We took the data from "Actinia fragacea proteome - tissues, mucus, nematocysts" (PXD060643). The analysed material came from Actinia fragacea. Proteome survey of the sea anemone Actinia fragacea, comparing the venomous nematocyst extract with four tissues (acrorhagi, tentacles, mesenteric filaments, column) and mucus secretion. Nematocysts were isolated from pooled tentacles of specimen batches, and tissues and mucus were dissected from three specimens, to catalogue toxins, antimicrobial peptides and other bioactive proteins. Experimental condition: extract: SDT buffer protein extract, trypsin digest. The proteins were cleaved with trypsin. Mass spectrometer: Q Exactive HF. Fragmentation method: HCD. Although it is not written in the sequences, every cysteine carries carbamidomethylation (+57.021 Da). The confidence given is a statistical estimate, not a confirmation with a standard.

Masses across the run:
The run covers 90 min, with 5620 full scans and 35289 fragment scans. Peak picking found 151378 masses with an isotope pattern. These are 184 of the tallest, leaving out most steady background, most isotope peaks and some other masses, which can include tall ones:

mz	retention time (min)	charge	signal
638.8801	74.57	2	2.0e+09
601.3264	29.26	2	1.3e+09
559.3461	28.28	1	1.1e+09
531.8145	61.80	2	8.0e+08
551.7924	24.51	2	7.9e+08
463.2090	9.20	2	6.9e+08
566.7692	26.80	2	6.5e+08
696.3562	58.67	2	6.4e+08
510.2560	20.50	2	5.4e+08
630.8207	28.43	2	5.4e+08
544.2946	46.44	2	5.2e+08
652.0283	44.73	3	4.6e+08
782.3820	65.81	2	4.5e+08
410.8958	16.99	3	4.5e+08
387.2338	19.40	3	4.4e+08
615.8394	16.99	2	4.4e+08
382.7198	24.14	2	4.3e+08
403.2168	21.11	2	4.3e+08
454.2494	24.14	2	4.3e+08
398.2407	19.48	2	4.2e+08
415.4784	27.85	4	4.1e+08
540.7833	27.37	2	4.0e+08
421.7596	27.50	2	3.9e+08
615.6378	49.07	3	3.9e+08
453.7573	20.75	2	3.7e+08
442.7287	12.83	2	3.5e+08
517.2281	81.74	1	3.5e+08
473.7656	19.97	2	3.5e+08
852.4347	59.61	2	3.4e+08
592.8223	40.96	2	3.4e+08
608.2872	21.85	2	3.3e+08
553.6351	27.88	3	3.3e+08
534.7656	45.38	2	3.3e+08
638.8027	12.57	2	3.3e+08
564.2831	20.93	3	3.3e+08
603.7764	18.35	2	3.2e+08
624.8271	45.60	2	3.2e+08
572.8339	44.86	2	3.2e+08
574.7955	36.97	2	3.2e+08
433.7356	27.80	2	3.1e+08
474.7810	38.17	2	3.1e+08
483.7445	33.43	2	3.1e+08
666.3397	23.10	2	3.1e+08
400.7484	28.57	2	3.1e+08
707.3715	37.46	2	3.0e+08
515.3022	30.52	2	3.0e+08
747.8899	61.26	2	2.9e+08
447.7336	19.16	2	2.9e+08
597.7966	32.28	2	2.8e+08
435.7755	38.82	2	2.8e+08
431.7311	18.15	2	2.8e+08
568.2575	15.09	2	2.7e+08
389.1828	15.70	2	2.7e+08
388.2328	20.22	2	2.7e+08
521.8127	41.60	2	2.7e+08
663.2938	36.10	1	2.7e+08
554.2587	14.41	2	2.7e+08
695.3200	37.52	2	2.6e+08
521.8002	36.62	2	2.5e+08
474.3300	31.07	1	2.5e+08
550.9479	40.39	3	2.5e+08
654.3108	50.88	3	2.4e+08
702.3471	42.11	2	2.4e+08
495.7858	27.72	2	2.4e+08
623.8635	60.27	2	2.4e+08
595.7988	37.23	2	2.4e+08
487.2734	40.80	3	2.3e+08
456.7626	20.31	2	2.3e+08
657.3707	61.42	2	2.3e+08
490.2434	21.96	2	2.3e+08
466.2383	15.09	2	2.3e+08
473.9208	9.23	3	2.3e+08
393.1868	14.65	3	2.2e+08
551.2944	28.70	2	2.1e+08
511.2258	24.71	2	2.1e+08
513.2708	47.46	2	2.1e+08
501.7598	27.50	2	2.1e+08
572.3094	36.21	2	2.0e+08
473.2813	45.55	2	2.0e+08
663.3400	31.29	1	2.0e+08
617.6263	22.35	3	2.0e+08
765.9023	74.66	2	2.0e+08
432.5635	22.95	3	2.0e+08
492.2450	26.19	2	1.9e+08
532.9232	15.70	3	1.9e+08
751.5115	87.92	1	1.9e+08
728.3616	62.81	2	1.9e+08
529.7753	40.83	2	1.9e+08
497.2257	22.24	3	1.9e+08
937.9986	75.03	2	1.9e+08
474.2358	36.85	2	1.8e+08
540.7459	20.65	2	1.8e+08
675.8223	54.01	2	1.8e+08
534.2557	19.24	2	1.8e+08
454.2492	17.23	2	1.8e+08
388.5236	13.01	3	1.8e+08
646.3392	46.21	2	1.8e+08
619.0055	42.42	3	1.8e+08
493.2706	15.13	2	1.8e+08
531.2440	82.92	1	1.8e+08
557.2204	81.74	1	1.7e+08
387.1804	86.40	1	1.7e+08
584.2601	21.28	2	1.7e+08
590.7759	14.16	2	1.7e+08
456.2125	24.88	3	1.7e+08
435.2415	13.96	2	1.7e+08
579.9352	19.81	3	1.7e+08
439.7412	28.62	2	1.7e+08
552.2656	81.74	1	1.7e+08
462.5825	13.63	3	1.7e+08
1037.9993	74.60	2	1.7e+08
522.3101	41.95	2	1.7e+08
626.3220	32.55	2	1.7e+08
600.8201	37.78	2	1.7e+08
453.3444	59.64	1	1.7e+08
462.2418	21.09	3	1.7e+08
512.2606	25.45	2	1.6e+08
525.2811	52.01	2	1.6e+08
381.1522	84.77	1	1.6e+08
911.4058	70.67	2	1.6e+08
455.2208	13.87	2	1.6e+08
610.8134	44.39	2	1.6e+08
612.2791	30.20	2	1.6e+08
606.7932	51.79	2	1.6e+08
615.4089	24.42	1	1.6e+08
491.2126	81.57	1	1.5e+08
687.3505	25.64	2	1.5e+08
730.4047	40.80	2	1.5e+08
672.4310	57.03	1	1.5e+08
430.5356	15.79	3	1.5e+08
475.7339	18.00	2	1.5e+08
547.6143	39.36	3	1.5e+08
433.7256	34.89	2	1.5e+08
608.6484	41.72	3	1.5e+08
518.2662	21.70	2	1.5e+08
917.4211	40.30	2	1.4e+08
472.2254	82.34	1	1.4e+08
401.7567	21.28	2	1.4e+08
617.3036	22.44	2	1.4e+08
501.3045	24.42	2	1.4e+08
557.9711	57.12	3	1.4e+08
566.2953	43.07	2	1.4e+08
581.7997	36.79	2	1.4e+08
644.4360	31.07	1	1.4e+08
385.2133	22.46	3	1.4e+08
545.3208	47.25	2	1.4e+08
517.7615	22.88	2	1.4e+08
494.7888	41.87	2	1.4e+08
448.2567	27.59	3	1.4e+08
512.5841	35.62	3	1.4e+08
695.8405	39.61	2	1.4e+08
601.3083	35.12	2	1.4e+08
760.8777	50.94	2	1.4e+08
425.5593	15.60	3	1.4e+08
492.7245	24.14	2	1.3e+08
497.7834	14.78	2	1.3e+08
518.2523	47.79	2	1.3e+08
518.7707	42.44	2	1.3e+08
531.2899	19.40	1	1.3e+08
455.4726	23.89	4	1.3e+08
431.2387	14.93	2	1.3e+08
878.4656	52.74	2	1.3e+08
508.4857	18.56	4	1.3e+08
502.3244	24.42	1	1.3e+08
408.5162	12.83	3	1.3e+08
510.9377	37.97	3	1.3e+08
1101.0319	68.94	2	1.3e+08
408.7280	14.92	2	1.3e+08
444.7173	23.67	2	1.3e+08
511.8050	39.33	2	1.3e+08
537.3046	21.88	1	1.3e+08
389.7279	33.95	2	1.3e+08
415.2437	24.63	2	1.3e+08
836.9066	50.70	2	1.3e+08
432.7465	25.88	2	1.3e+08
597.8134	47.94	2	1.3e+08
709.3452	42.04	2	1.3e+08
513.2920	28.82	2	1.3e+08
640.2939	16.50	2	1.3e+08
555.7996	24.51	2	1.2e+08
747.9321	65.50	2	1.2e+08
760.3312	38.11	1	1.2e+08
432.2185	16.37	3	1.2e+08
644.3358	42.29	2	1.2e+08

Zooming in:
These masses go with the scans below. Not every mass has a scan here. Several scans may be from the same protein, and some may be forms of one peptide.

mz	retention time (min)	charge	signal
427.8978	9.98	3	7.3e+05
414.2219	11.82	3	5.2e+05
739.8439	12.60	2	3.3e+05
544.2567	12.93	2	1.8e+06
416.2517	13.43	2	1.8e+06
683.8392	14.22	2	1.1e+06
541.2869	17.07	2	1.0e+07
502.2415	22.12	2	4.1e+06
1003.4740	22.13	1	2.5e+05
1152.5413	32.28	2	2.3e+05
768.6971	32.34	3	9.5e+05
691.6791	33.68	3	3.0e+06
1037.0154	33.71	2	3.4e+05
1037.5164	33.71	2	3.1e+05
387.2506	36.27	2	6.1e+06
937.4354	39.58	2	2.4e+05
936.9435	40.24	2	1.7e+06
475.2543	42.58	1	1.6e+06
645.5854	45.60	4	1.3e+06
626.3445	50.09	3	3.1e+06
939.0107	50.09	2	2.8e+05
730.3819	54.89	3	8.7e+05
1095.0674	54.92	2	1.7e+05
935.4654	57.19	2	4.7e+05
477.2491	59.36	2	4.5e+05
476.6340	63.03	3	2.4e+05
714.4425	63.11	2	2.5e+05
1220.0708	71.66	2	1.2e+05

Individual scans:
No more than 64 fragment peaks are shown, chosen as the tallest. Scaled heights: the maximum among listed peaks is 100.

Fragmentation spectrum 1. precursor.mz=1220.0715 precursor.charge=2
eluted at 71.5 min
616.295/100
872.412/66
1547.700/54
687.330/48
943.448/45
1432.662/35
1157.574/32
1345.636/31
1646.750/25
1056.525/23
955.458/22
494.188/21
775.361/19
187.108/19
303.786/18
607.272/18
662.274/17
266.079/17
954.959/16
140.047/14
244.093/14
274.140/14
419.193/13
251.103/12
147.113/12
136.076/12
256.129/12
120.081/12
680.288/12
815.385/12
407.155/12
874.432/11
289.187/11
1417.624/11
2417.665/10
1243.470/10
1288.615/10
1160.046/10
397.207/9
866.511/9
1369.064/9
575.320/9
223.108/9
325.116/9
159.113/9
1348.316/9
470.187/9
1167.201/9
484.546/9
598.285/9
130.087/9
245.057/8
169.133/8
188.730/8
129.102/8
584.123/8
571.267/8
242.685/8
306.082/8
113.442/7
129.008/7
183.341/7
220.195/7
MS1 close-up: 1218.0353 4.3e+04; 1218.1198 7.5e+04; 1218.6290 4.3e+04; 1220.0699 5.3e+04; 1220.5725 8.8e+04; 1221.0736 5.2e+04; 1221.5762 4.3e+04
Fragment annotation:
y(1)	147.11
y(3)	289.19
y(6)	616.30
y(7)	687.33
y(8)	815.39
y(9)	872.41
y(10)	943.45
y(11)	1056.53
y(12)	1157.57
y(13)	1288.62
y(14)	1345.64
y(15)	1432.66
y(16)	1547.70
y(17)	1646.75
b(2)	187.11
b(3)	274.14
b(6)	680.29
y(1)-H2O	129.10
y(1)-NH3	130.09
y(6)-H2O	598.29
b(3)-H2O	256.13
b(4)-H2O	419.19
b(6)-H2O	662.27
b(7)-H2O	775.36
b(8)-H2O	874.43
a(2)	159.11
internal SY-CO	223.11
internal QD	244.09
internal SY	251.10
internal YQD	407.16
internal PDDAA	470.19
internal SYQD	494.19
imm Y	136.08
What it could be:
- SVSYQDLVDSGMTLAGQAPDDAAK: 99%

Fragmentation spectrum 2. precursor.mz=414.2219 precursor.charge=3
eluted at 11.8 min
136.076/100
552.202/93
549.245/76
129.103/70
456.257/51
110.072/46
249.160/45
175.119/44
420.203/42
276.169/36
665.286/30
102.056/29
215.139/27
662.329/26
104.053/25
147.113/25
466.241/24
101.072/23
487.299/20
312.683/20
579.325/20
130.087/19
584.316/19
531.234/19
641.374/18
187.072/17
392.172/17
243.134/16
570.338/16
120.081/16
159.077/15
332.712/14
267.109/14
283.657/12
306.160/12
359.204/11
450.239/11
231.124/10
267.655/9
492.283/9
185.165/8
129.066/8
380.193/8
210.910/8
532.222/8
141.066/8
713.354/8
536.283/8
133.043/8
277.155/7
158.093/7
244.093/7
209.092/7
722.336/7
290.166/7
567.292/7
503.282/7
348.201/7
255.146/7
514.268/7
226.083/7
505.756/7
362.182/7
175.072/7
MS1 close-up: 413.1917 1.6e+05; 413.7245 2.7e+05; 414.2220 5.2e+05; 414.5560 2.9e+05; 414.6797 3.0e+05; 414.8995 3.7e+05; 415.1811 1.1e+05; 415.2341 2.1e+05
Fragment annotation:
y(1)	175.12
y(2)	306.16
y(3)	420.20
y(4)	549.25
y(5)	662.33
b(4)	466.24
b(5)	579.33
b(5) 2+	290.17
y(1)-NH3	158.09
y(4)-H2O	531.23
y(4)-NH3	532.22
internal HEI-H2O	362.18
internal HEI	380.19
imm E	102.06
imm M	104.05
imm H	110.07
What it could be:
- AKHEIIENMR: 99%

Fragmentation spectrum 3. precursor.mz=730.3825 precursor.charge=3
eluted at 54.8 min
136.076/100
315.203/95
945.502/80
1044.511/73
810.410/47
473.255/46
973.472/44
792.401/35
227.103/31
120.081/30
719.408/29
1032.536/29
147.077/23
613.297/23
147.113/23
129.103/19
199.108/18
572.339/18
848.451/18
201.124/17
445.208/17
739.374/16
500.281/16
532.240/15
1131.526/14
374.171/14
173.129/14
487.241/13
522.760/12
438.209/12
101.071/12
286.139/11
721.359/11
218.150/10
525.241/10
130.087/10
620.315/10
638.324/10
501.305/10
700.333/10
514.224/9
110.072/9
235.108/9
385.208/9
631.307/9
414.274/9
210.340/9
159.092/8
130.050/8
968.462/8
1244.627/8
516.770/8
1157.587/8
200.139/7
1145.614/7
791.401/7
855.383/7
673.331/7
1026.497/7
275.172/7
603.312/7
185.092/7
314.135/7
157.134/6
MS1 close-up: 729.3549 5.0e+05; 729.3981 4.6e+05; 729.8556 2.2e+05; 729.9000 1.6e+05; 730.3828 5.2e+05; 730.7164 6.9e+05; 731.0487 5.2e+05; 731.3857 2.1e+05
Fragment annotation:
y(1)	147.11
y(2)	218.15
y(3)	315.20
y(4)	414.27
y(5)	501.31
y(6)	572.34
y(7)	719.41
y(8)	848.45
y(9)	945.50
y(9) 2+	473.26
y(10)	1032.54
y(10) 2+	516.77
y(11)	1145.61
b(4)	438.21
b(5)	525.24
b(6)	638.32
b(7)	739.37
b(8)	810.41
b(9)	973.47
b(9) 2+	487.24
b(10)	1044.51
b(10) 2+	522.76
b(11)	1157.59
b(12)	1244.63
y(1)-H2O	129.10
y(1)-NH3	130.09
y(2)-H2O	200.14
y(2)-NH3	201.12
b(6)-H2O	620.32
b(7)-H2O	721.36
b(8)-H2O	792.40
b(10)-H2O	1026.50
internal SP	185.09
internal PE-CO	199.11
internal PE	227.10
internal AY	235.11
internal SPE	314.14
internal PEF	374.17
internal PEFA	445.21
internal PEFAS	532.24
internal PEFASV	631.31
imm H	110.07
imm F	120.08
imm Y	136.08
What it could be:
- NSVHSLTAYALSPEFASVPAK: 99%

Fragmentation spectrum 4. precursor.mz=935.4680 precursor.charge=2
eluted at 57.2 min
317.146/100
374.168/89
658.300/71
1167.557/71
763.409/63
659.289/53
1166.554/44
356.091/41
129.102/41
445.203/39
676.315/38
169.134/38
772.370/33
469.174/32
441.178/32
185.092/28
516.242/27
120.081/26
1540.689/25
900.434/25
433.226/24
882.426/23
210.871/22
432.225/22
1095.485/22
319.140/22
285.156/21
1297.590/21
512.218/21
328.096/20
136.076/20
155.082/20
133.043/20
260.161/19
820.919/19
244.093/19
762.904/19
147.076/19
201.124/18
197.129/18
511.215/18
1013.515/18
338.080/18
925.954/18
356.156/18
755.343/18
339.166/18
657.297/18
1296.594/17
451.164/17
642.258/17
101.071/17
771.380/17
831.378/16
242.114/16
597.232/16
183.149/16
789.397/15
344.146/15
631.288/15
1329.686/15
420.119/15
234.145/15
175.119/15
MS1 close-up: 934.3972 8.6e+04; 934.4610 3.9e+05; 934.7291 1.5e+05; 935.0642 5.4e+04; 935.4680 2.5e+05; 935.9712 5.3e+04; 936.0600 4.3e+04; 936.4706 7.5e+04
Fragment annotation:
y(3)	317.15
y(4)	374.17
y(5)	445.20
y(6)	516.24
b(7)	659.29
b(9)	900.43
b(10)	1013.52
y(4)-H2O	356.16
b(9)-H2O	882.43
internal GPS	242.11
imm Q	101.07
What it could be:
- EATGQATQLIAAAQAAGPSN: 85%

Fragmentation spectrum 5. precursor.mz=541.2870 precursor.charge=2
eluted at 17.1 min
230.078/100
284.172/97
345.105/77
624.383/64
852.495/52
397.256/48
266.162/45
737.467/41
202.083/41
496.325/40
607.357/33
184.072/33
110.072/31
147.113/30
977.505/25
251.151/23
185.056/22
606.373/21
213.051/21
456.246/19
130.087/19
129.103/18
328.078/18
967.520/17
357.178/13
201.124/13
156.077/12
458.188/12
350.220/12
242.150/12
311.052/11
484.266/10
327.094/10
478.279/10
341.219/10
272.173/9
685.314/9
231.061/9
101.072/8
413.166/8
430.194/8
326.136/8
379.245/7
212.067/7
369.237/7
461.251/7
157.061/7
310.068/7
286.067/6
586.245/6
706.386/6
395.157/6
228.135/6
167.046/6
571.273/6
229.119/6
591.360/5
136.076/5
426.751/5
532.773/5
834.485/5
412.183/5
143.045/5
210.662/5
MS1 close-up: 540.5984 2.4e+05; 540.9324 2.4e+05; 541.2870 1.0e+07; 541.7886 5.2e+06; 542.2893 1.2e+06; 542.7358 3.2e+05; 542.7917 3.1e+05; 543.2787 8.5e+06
Fragment annotation:
y(1)	147.11
y(2)	284.17
y(4)	496.33
y(7)	852.50
y(7) 2+	426.75
y(8)	967.52
y(8) 2+	484.27
b(2)	230.08
b(5)	586.25
y(1)-H2O	129.10
y(1)-NH3	130.09
y(2)-H2O	266.16
y(7)-H2O	834.49
b(2)-H2O	212.07
b(2)-NH3	213.05
b(3)-NH3	327.09
a(2)	202.08
prec-NH3 2+	532.77
internal LVH	350.22
internal NEI	357.18
imm H	110.07
What it could be:
- NDNEILVHK: 80%
- NDNEIVLHK: 15%
The order of two neighbouring residues is in doubt.

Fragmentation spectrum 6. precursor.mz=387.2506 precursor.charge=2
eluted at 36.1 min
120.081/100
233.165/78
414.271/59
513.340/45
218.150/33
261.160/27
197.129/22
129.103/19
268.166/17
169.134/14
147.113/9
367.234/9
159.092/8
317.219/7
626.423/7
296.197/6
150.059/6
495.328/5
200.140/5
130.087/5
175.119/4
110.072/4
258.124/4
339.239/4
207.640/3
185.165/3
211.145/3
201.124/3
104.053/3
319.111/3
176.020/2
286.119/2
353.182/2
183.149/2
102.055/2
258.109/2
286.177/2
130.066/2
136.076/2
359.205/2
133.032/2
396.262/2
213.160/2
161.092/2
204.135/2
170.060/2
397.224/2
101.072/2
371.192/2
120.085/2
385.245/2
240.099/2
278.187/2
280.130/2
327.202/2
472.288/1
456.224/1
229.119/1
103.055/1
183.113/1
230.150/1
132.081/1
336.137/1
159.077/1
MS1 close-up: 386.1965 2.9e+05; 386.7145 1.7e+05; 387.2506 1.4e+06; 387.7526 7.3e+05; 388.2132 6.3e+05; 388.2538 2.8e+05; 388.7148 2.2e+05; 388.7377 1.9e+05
Fragment annotation:
y(1)	147.11
y(2)	218.15
y(3)	317.22
y(4)	414.27
y(4) 2+	207.64
y(5)	513.34
y(6)	626.42
b(2)	261.16
y(1)-H2O	129.10
y(1)-NH3	130.09
y(2)-H2O	200.14
y(2)-NH3	201.12
y(4)-H2O	396.26
a(2)	233.17
internal VP-CO	169.13
internal IV-CO	185.17
internal VP	197.13
internal IV	213.16
internal PVA	268.17
internal VPV	296.20
internal VPVA	367.23
imm F	120.08
What it could be:
- FIVPVAK: 99%

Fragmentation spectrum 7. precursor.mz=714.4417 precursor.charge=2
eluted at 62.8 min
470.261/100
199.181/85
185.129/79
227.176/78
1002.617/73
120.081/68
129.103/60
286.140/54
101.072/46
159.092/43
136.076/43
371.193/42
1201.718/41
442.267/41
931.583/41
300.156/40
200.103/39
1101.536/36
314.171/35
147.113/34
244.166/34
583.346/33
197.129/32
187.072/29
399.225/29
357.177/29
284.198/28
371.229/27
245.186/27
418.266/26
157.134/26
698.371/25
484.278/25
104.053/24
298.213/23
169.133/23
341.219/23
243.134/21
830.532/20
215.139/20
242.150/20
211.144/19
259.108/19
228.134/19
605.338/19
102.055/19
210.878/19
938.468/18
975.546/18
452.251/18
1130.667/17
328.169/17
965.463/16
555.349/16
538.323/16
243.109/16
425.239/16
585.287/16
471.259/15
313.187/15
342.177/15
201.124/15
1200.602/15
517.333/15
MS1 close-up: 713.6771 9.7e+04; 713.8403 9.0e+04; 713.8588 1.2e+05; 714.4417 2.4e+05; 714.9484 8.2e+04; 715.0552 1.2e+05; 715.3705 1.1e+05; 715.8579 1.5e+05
Fragment annotation:
y(1)	147.11
y(4)	418.27
y(5)	517.33
y(8)	830.53
y(9)	931.58
y(10)	1002.62
y(11)	1130.67
y(12)	1201.72
b(2)	227.18
b(3)	298.21
y(1)-H2O	129.10
a(2)	199.18
internal LAQ	313.19
internal LVTG	371.23
imm Q	101.07
What it could be:
- ILAQATSLLVTGIK: 90%

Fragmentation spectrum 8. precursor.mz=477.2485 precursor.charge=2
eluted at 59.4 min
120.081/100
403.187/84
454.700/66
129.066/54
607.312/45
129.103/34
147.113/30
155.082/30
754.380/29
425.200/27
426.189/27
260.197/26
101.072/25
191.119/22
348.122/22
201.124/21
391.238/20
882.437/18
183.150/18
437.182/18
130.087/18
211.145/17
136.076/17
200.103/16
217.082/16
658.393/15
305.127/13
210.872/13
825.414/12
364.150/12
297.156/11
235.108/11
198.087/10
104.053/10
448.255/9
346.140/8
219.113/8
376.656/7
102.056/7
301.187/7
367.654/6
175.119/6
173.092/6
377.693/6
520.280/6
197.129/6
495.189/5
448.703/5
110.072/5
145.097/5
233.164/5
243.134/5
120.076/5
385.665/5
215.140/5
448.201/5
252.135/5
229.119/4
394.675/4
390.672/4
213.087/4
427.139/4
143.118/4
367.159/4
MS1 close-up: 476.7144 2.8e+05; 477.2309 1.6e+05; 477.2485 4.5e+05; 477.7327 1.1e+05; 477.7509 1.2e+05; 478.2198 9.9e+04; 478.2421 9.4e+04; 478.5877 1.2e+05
Fragment annotation:
y(1)	147.11
y(2)	260.20
y(3)	391.24
y(4)	520.28
y(5)	607.31
y(6)	754.38
y(6) 2+	377.69
y(7)	825.41
y(8)	882.44
b(2)	129.07
b(3)	200.10
y(1)-H2O	129.10
y(1)-NH3	130.09
a(2)	101.07
internal FSE-H2O	346.14
internal SEM	348.12
internal FSE	364.15
internal FSEM	495.19
imm E	102.06
imm M	104.05
imm F	120.08
What it could be:
- AGAFSEMLK: 90%

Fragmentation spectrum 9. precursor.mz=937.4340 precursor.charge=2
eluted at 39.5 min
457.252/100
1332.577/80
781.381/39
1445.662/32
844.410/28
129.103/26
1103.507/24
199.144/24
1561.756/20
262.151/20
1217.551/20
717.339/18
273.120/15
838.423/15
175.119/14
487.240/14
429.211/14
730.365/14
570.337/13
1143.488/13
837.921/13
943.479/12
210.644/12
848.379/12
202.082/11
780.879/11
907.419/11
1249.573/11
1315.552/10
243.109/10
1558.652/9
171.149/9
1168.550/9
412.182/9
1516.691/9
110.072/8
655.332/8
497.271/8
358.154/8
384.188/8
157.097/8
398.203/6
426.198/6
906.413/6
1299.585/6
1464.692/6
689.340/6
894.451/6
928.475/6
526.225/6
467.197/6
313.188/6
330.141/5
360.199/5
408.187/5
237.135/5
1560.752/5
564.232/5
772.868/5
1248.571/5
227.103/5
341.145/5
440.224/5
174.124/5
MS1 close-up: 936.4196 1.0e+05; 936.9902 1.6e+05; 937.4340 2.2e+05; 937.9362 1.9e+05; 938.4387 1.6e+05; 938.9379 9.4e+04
Fragment annotation:
y(1)	175.12
y(3)	360.20
y(4)	457.25
y(5)	570.34
y(6)	730.37
y(7)	844.41
y(8)	943.48
y(9)	1103.51
y(10)	1217.55
y(11)	1332.58
y(12)	1445.66
y(13)	1516.69
b(2)	157.10
b(5)	429.21
y(4)-NH3	440.22
y(11)-NH3	1315.55
b(4)-NH3	341.15
b(5)-NH3	412.18
a(2)	129.10
internal SN	202.08
internal SNA	273.12
What it could be:
- GVSNALN(+0.98)NCVNCLPGQR: 98%

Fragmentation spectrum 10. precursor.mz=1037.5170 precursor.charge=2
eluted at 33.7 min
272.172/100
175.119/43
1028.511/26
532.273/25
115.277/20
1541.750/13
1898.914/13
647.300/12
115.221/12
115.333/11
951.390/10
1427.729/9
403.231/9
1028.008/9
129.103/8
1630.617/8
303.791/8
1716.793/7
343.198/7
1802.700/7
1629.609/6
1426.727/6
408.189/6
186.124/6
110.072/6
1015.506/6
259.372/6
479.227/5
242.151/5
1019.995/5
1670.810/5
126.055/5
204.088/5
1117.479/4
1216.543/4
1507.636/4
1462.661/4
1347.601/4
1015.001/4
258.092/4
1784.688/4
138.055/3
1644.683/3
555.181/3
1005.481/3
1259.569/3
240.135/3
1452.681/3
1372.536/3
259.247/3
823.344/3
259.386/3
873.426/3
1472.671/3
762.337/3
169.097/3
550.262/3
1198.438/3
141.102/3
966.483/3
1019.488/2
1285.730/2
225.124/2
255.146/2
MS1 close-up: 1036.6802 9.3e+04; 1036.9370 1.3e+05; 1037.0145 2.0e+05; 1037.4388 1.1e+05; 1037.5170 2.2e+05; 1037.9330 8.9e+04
Fragment annotation:
y(1)	175.12
y(3)	403.23
y(4)	532.27
y(5)	647.30
y(6)	762.34
b(2)	242.15
b(3)	343.20
b(12)	1426.73
b(13)	1541.75
b(14)	1670.81
b(16)	1898.91
y(9)-NH3	1117.48
y(10)-NH3	1216.54
y(12)-NH3	1472.67
b(2)-NH3	225.12
prec-H2O 2+	1028.01
prec-NH3 2+	1028.51
b(12) M+1	1427.73
What it could be:
- IQTLQQQVSERDDEIDR isolated at M+1: 90%

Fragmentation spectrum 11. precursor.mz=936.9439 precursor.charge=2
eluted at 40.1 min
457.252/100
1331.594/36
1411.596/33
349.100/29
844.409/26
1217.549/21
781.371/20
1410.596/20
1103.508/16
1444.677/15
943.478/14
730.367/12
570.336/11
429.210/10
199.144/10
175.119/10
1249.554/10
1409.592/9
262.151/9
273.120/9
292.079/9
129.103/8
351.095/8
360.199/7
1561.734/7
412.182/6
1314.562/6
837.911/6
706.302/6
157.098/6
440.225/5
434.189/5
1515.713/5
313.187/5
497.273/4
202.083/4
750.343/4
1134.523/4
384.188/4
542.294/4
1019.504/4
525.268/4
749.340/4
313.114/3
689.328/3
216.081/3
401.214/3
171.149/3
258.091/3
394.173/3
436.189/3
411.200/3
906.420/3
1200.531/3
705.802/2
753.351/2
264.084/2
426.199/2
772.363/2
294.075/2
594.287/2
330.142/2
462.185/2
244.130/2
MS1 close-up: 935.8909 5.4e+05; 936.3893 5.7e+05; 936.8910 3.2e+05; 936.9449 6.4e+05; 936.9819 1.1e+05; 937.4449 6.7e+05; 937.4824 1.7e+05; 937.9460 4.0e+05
Compared with scan 9, this peptide measures about 0.98 Da lighter. The peaks in common include that scan's y(3), y(4), y(5), y(6), y(7), y(8), y(9) and y(10). Moved by the same mass: that scan's y(11) to 1331.59, y(12) to 1444.68, y(13) to 1515.71.
Fragment annotation:
y(1)	175.12
y(3)	360.20
y(4)	457.25
y(5)	570.34
y(6)	730.37
y(7)	844.41
y(8)	943.48
y(9)	1103.51
y(10)	1217.55
y(11)	1331.59
y(12)	1444.68
y(13)	1515.71
b(2)	157.10
b(3)	244.13
b(5)	429.21
b(6)	542.29
y(4)-NH3	440.23
y(10)-NH3	1200.53
y(11)-NH3	1314.56
b(5)-H2O	411.20
b(5)-NH3	412.18
b(6)-NH3	525.27
b(8)-NH3	753.35
a(2)	129.10
a(5)	401.21
internal SN	202.08
internal SNA	273.12
What it could be:
- GVSNALNNCVNCLPGQR: 99%
Likely interfering peptide: CMGIPCSTNTPCGPYR [z=2] - b(2) 292.08, b(3) 349.10, b(4) 462.19, y(6) 749.34, y(12) 1409.59

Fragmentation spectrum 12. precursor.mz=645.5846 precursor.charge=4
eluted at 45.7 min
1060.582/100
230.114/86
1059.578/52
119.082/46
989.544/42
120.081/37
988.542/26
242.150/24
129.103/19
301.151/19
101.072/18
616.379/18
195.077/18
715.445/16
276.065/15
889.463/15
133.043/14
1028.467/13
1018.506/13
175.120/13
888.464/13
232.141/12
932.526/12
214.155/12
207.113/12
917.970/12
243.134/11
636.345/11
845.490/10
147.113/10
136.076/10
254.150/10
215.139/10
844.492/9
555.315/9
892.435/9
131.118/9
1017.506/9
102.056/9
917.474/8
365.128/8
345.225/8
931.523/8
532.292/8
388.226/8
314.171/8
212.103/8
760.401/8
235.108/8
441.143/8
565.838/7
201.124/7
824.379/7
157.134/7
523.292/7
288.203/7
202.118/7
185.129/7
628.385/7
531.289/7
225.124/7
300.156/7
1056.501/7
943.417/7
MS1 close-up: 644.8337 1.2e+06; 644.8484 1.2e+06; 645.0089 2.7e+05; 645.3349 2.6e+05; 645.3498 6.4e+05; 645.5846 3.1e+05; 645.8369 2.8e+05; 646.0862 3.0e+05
Fragment annotation:
y(1)	147.11
y(15) 2+	892.44
b(2)	242.15
b(5)	555.32
y(1)-H2O	129.10
b(2)-NH3	225.12
a(2)	214.16
imm Q	101.07
imm E	102.06
What it could be:
- LQIAELQNDNEILVHKNEAMEK: 60%

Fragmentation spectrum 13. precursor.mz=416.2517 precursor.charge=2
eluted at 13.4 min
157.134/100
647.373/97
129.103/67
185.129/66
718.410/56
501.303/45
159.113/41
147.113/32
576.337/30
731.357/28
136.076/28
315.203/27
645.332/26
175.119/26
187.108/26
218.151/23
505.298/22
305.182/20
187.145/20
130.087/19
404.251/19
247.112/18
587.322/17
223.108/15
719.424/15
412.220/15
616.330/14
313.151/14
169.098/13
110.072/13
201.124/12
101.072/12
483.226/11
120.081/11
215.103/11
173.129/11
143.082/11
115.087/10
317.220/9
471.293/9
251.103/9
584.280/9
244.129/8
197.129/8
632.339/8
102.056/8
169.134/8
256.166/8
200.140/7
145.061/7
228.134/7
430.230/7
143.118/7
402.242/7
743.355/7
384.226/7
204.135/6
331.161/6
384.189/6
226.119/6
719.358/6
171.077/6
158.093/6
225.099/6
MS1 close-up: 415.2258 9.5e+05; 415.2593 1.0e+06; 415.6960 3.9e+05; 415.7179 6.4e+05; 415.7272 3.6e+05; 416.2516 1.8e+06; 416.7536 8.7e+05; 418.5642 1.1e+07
Fragment annotation:
y(1)	147.11
y(2)	218.15
y(3)	317.22
y(4)	404.25
y(5)	505.30
y(6)	576.34
y(7)	647.37
y(8)	718.41
b(2)	185.13
b(3)	256.17
y(1)-H2O	129.10
y(1)-NH3	130.09
y(2)-H2O	200.14
y(2)-NH3	201.12
a(2)	157.13
internal AA-CO	115.09
internal AA	143.08
internal SV-CO	159.11
internal SV-H2O	169.10
internal SV	187.11
internal AAT-H2O	226.12
internal AAT	244.13
internal AATS	331.16
What it could be:
- LAAATSVAK: 99%

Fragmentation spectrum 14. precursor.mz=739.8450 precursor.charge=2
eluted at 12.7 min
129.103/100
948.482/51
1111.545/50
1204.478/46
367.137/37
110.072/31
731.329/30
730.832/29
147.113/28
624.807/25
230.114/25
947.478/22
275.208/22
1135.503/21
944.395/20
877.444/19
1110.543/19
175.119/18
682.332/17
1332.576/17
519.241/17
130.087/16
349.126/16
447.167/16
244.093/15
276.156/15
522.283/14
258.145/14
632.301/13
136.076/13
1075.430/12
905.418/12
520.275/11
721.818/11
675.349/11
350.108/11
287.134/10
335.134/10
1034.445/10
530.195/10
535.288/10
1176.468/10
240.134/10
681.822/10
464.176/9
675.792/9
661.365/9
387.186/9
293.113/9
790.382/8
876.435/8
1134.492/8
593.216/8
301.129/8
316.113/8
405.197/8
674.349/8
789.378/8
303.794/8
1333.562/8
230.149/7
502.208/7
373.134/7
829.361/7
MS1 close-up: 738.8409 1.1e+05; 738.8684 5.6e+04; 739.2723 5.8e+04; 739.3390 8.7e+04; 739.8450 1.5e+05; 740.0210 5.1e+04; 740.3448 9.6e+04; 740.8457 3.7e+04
Fragment annotation:
y(1)	147.11
y(2)	275.21
y(4)	535.29
y(11) 2+	682.33
b(3)	316.11
b(7)	829.36
b(8)	944.40
b(9)	1075.43
b(10)	1204.48
b(11)	1332.58
y(1)-H2O	129.10
y(1)-NH3	130.09
y(5)-H2O	632.30
prec-H2O 2+	730.83
prec-NH3 2+	731.33
What it could be:
- DAEIERDDMEKK: 99%

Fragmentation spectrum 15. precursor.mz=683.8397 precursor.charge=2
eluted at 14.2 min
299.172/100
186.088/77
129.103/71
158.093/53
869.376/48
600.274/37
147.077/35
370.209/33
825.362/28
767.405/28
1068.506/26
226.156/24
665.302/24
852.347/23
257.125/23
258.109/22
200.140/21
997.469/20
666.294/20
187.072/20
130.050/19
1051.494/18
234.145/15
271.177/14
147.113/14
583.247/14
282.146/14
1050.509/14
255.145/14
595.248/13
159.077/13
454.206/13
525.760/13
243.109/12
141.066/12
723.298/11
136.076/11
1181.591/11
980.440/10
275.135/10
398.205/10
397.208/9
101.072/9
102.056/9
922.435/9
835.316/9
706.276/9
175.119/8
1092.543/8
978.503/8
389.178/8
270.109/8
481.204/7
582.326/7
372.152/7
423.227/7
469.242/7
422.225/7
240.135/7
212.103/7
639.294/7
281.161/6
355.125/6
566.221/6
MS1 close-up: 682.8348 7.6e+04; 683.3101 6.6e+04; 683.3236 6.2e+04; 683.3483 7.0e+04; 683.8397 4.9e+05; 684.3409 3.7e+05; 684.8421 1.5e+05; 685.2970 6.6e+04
Fragment annotation:
y(1)	147.08
y(2)	275.14
y(3)	389.18
y(5)	600.27
y(8)	869.38
y(9)	997.47
y(10)	1068.51
y(11)	1181.59
b(2)	186.09
b(3)	299.17
b(4)	370.21
b(8)	767.41
b(10)	978.50
b(11)	1092.54
y(1)-NH3	130.05
y(2)-H2O	257.13
y(2)-NH3	258.11
y(3)-NH3	372.15
y(5)-NH3	583.25
y(8)-NH3	852.35
y(9)-NH3	980.44
b(3)-H2O	281.16
b(3)-NH3	282.15
a(2)	158.09
a(3)	271.18
internal AK	200.14
internal PN	212.10
internal KP	226.16
internal NQ	243.11
internal PGD	270.11
internal KPGD	398.21
internal PNNQ	454.21
internal PGDPN	481.20
internal PGDPNN	595.25
imm Q	101.07
What it could be:
- NALAKPGDPNNQQ: 99%

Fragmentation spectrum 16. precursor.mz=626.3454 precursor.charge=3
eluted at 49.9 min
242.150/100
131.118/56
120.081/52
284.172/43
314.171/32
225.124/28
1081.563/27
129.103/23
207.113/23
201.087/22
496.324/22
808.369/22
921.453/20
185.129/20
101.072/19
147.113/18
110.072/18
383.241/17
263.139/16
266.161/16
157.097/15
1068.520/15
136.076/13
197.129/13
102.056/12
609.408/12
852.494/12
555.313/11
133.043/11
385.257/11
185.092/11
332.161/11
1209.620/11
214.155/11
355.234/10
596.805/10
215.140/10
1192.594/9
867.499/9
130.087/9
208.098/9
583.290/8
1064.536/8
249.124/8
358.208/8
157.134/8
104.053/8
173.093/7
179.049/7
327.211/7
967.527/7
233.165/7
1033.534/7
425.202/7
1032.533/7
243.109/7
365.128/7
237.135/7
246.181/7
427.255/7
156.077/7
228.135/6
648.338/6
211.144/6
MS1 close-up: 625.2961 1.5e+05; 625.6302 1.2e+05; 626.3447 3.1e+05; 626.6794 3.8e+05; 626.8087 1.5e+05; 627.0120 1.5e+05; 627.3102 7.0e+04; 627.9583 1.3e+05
Fragment annotation:
y(1)	147.11
y(2)	284.17
y(3)	383.24
y(4)	496.32
y(5)	609.41
y(7)	852.49
y(8)	967.53
y(9)	1081.56
y(10)	1209.62
b(2)	242.15
b(3)	355.23
b(5)	555.31
y(1)-H2O	129.10
y(1)-NH3	130.09
y(2)-H2O	266.16
y(9)-NH3	1064.54
y(10)-NH3	1192.59
y(10)-NH3 2+	596.81
b(2)-NH3	225.12
a(2)	214.16
internal IAE	314.17
internal IAEL	427.26
imm Q	101.07
imm E	102.06
imm H	110.07
What it could be:
- LQIAELQNDNEILVHK: 99%
Likely interfering peptide: SPFLCICEVK [z=2] - b(2) 185.09, y(2) 246.18, b(3) 332.16, y(5) 648.34, y(6) 808.37, y(7) 921.45, y(8) 1068.52

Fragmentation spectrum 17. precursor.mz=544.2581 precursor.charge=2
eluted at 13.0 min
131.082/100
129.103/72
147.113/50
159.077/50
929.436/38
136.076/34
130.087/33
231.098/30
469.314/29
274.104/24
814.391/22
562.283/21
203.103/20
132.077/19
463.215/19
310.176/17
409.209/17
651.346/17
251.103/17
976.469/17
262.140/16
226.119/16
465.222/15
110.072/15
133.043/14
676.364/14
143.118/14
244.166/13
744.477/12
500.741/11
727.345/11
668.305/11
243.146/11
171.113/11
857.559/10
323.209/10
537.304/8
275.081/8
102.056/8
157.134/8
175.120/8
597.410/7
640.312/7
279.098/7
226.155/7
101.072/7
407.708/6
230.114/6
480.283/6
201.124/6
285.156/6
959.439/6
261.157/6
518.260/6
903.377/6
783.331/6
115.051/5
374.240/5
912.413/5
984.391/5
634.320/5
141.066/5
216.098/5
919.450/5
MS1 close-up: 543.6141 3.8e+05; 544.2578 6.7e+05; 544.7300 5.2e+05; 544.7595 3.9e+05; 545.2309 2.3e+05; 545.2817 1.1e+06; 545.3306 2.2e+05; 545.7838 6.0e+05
Fragment annotation:
y(1)	147.11
y(2)	262.14
y(3)	409.21
y(4)	537.30
y(5)	651.35
y(6) 2+	407.71
y(7)	929.44
y(7) 2+	465.22
y(8) 2+	500.74
b(2)	159.08
b(3)	274.10
y(1)-H2O	129.10
y(1)-NH3	130.09
y(5)-NH3	634.32
y(7)-NH3	912.41
b(2)-H2O	141.07
a(2)	131.08
internal NK	243.15
internal DY-CO	251.10
internal DY	279.10
imm Y	136.08
What it could be:
- SADYNKFDK: 99%

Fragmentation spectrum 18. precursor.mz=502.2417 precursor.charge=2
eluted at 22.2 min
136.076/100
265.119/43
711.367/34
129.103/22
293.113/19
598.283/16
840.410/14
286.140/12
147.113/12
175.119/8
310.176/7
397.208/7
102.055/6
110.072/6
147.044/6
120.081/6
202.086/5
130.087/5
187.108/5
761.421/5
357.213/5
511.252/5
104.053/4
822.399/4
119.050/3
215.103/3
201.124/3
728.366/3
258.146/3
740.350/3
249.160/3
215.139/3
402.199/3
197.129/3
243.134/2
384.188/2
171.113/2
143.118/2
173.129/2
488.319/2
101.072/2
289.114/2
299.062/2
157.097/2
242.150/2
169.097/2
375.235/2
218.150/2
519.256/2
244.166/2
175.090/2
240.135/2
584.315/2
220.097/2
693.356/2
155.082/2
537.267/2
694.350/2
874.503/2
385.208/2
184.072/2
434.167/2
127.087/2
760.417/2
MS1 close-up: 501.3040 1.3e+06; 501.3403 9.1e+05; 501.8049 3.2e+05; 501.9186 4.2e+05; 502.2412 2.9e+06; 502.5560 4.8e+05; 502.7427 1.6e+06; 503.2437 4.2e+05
Fragment annotation:
y(1)	147.11
y(2)	310.18
y(3)	397.21
y(4)	511.25
y(5)	598.28
y(6)	711.37
y(7)	840.41
b(2)	293.11
y(1)-H2O	129.10
y(1)-NH3	130.09
y(6)-H2O	693.36
y(7)-H2O	822.40
a(2)	265.12
internal LS-CO	173.13
internal LS	201.12
internal EL-CO	215.14
internal EL	243.13
internal SNS	289.11
internal LSNS	402.20
imm E	102.06
imm Y	136.08
What it could be:
- YELSNSYK: 99%

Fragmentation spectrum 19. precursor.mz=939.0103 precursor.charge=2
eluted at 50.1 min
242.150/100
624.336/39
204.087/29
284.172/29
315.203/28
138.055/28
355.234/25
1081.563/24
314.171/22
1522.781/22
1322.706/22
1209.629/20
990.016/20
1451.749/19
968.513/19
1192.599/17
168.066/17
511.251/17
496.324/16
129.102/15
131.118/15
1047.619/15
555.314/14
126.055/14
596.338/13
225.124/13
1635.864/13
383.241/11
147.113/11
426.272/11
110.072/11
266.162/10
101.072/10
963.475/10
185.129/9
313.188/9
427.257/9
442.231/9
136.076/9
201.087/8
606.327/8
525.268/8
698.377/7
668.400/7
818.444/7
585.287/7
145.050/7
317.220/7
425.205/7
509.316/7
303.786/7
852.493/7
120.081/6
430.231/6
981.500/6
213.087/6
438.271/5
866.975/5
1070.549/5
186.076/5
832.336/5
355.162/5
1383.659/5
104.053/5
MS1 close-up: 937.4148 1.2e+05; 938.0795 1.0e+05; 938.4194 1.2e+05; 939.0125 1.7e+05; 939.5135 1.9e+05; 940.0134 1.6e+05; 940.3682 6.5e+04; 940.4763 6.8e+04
Same neutral mass as scan 16, at another charge and at about the same time. Shared peaks include scan 16's b(5), y(1), y(2), y(3), y(4), y(7), y(9) and y(10).
Fragment annotation:
y(1)	147.11
y(2)	284.17
y(3)	383.24
y(4)	496.32
y(7)	852.49
y(9)	1081.56
y(10)	1209.63
y(11)	1322.71
y(12)	1451.75
y(13)	1522.78
y(14)	1635.86
y(14) 2+	818.44
b(2)	242.15
b(3)	355.23
b(4)	426.27
b(5)	555.31
b(6)	668.40
y(1)-H2O	129.10
y(2)-H2O	266.16
y(10)-NH3	1192.60
b(2)-NH3	225.12
internal IA	185.13
internal AE	201.09
internal QIA	313.19
internal IAE	314.17
internal IAEL	427.26
internal QIAE	442.23
imm Q	101.07
imm H	110.07
What it could be:
- LQIAELQNDNEILVHK: 99%

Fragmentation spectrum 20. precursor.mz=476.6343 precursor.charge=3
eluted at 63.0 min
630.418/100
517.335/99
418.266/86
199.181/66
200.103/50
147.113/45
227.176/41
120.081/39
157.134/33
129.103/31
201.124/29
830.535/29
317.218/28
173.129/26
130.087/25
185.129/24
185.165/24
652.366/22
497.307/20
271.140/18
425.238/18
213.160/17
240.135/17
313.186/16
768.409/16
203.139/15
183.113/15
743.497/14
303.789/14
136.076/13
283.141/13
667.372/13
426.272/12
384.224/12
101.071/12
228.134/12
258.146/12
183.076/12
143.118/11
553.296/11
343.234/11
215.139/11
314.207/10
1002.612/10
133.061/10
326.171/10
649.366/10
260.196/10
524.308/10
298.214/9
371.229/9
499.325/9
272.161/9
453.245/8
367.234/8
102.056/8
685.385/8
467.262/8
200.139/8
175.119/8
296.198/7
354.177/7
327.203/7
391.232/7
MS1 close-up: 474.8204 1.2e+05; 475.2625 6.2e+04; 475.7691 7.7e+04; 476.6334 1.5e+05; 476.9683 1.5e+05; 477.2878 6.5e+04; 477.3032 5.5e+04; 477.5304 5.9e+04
Same neutral mass as scan 7, at another charge and at about the same time. Recurring here: scan 7's b(2), b(3), y(1), y(4), y(5), y(8) and y(10).
Fragment annotation:
y(1)	147.11
y(2)	260.20
y(3)	317.22
y(4)	418.27
y(5)	517.34
y(6)	630.42
y(7)	743.50
y(8)	830.54
y(10)	1002.61
b(2)	227.18
b(3)	298.21
b(4)	426.27
b(5)	497.31
b(7)	685.39
y(1)-H2O	129.10
y(1)-NH3	130.09
y(4)-NH3 2+	201.12
y(5)-H2O	499.33
b(7)-H2O	667.37
a(2)	199.18
internal LA-CO	157.13
internal LA	185.13
internal LV-CO	185.17
internal AQ	200.10
internal LV	213.16
internal VTG-H2O	240.14
internal VTG	258.15
internal AQA	271.14
internal TGI	272.16
internal SLL-H2O	296.20
internal LAQ	313.19
internal SLL	314.21
internal LVTG	371.23
internal LAQA	384.22
imm Q	101.07
What it could be:
- ILAQATSLLVTGIK: 99%

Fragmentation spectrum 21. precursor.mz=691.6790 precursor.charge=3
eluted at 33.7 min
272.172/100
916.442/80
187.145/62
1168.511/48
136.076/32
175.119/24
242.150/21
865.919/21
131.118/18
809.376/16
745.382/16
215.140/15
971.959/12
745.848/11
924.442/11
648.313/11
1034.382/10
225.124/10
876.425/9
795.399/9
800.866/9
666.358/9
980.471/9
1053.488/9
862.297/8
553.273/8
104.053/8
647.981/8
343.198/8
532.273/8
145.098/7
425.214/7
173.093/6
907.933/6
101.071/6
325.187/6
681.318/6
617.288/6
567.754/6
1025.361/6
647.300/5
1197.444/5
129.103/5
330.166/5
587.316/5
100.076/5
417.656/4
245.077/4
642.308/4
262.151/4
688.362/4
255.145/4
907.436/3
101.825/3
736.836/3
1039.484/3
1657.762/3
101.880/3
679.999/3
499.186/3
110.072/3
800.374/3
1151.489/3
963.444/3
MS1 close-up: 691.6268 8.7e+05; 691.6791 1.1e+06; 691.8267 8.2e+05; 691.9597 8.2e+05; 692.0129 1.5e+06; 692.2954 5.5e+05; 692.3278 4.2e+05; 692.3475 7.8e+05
Fragment annotation:
y(1)	175.12
y(4)	532.27
y(5)	647.30
y(9) 2+	567.75
y(10) 2+	617.29
y(11) 2+	681.32
y(13) 2+	809.38
y(14) 2+	865.92
y(15) 2+	916.44
y(16) 2+	980.47
b(2)	242.15
b(3)	343.20
y(12)-NH3 2+	736.84
y(13)-H2O 2+	800.37
y(13)-NH3 2+	800.87
y(15)-H2O 2+	907.44
y(15)-NH3 2+	907.93
y(16)-NH3 2+	971.96
b(2)-NH3	225.12
b(3)-H2O	325.19
imm Q	101.07
What it could be:
- IQTLQQQVSERDDEIDR: 99%

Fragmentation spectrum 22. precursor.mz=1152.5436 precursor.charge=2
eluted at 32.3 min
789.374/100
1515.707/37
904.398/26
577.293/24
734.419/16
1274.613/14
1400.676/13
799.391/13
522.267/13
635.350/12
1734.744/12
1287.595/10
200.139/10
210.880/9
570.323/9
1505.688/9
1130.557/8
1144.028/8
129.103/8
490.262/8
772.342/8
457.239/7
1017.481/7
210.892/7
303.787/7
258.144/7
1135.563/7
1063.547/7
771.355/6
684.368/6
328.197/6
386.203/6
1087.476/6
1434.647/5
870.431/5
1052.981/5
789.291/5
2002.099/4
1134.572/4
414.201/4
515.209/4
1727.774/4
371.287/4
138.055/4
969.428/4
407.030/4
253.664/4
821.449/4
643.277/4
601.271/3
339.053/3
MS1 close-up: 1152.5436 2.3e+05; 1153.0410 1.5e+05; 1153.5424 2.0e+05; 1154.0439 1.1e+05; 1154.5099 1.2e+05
Fragment annotation:
y(4)	490.26
y(5)	577.29
y(7)	789.37
y(8)	904.40
y(9)	1017.48
y(10)	1130.56
y(12)	1274.61
y(13)	1434.65
y(14)	1505.69
y(16)	1734.74
y(19) 2+	1052.98
b(2)	200.14
b(3)	328.20
b(4)	457.24
b(5)	570.32
b(6)	684.37
b(7)	799.39
b(8)	870.43
b(10)	1087.48
b(12)	1287.60
b(13)	1400.68
b(14)	1515.71
b(16)	1727.77
y(1)-H2O	129.10
y(2)-NH3	258.14
y(3)-NH3	386.20
y(7)-H2O	771.36
y(7)-NH3	772.34
prec-NH3 2+	1144.03
internal PDSSQ	515.21
What it could be:
- AKQEINDACGSLLDPDSSQQK: 99%

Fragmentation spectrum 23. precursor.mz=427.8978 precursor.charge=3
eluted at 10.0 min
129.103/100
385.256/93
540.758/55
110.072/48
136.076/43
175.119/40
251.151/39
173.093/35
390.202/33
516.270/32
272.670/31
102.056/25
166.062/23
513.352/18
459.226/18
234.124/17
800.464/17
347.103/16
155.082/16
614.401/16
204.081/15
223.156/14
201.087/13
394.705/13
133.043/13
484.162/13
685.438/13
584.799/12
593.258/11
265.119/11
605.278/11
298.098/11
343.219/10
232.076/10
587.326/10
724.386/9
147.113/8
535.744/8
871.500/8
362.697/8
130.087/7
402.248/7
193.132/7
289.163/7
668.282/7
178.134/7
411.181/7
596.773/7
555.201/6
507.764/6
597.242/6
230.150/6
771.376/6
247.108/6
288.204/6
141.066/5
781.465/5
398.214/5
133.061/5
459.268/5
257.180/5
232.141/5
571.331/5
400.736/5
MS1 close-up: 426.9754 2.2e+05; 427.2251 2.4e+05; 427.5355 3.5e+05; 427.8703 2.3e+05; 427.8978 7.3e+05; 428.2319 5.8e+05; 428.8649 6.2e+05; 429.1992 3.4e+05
Fragment annotation:
y(1)	175.12
y(2)	288.20
y(3)	385.26
y(3) 2+	193.13
y(4)	513.35
y(4) 2+	257.18
y(5)	614.40
y(6)	685.44
y(6) 2+	343.22
y(7)	800.46
y(7) 2+	400.74
y(8)	871.50
y(9) 2+	516.27
y(10) 2+	584.80
y(10) 3+	390.20
b(2)	251.15
b(3)	411.18
b(5)	597.24
b(6)	668.28
a(2)	223.16
internal CAD	347.10
internal HCAD	484.16
imm H	110.07
imm C(cam)	133.04
What it could be:
- LHCADATKPLR: 99%

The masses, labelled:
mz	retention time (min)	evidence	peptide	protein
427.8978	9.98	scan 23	LHCADATKPLR	Talin-2-like (A0A6P8IU60)
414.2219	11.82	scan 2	AKHEIIENMR	GRIP and coiled-coil domain-containing protein 2-like (A0A6P8IJG5)
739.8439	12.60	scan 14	DAEIERDDMEKK	GRIP and coiled-coil domain-containing protein 2-like (A0A6P8IJG5)
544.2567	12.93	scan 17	SADYNKFDK	Talin-2-like (A0A6P8IU60)
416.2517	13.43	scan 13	LAAATSVAK	Talin-2-like (A0A6P8IU60)
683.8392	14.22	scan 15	NALAKPGDPNNQQ	Talin-2-like (A0A6P8IU60)
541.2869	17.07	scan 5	NDNEILVHK (uncertain)	GRIP and coiled-coil domain-containing protein 2-like (A0A6P8IJG5), if the peptide is right
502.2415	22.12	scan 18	YELSNSYK	GRIP and coiled-coil domain-containing protein 2-like (A0A6P8IJG5)
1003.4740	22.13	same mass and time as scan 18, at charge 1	YELSNSYK	GRIP and coiled-coil domain-containing protein 2-like (A0A6P8IJG5)
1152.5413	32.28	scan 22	AKQEINDACGSLLDPDSSQQK	Talin-2-like (A0A6P8IU60)
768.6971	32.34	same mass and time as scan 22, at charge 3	AKQEINDACGSLLDPDSSQQK	Talin-2-like (A0A6P8IU60)
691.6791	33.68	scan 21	IQTLQQQVSERDDEIDR	GRIP and coiled-coil domain-containing protein 2-like (A0A6P8IJG5)
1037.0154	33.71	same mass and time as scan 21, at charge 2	IQTLQQQVSERDDEIDR	GRIP and coiled-coil domain-containing protein 2-like (A0A6P8IJG5)
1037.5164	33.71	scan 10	IQTLQQQVSERDDEIDR isolated at M+1	GRIP and coiled-coil domain-containing protein 2-like (A0A6P8IJG5)
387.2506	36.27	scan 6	FIVPVAK	Talin-2-like (A0A6P8IU60)
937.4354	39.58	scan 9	GVSNALN(+0.98)NCVNCLPGQR	Talin-2-like (A0A6P8IU60)
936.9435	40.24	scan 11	GVSNALNNCVNCLPGQR	Talin-2-like (A0A6P8IU60)
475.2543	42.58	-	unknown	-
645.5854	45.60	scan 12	LQIAELQNDNEILVHKNEAMEK (uncertain)	GRIP and coiled-coil domain-containing protein 2-like (A0A6P8IJG5), if the peptide is right
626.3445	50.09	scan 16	LQIAELQNDNEILVHK	GRIP and coiled-coil domain-containing protein 2-like (A0A6P8IJG5)
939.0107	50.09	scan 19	LQIAELQNDNEILVHK	GRIP and coiled-coil domain-containing protein 2-like (A0A6P8IJG5)
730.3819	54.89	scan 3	NSVHSLTAYALSPEFASVPAK	Talin-2-like (A0A6P8IU60)
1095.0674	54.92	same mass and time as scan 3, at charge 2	NSVHSLTAYALSPEFASVPAK	Talin-2-like (A0A6P8IU60)
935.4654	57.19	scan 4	EATGQATQLIAAAQAAGPSN	Talin-2-like (A0A6P8IU60)
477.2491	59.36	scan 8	AGAFSEMLK	Talin-2-like (A0A6P8IU60)
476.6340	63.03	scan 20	ILAQATSLLVTGIK	Talin-2-like (A0A6P8IU60)
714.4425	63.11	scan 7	ILAQATSLLVTGIK	Talin-2-like (A0A6P8IU60)
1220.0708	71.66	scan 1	SVSYQDLVDSGMTLAGQAPDDAAK	Talin-2-like (A0A6P8IU60)

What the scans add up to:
- Scans 1, 3, 4, 6, 7, 8, 9, 11, 13, 15, 17, 20, 22 and 23: 12 peptides of Talin-2-like (LOC116304195, A0A6P8IU60, Actinia tenebrosa). These scans cover residues 635-643, 850-863, 945-964, 1014-1020, 1192-1204, 1212-1228, 1296-1319, 1437-1445, 1491-1511, 1513-1521 and 1577-1608 of its 2562 residues.
- Scans 2, 10, 14, 16, 18, 19 and 21: 5 peptides of GRIP and coiled-coil domain-containing protein 2-like (LOC116301995, A0A6P8IJG5, Actinia tenebrosa). These scans cover residues 2421-2432, 2501-2517, 2555-2564 and 2617-2640 of its 2836 residues. Scans 5 and 12 may belong here too.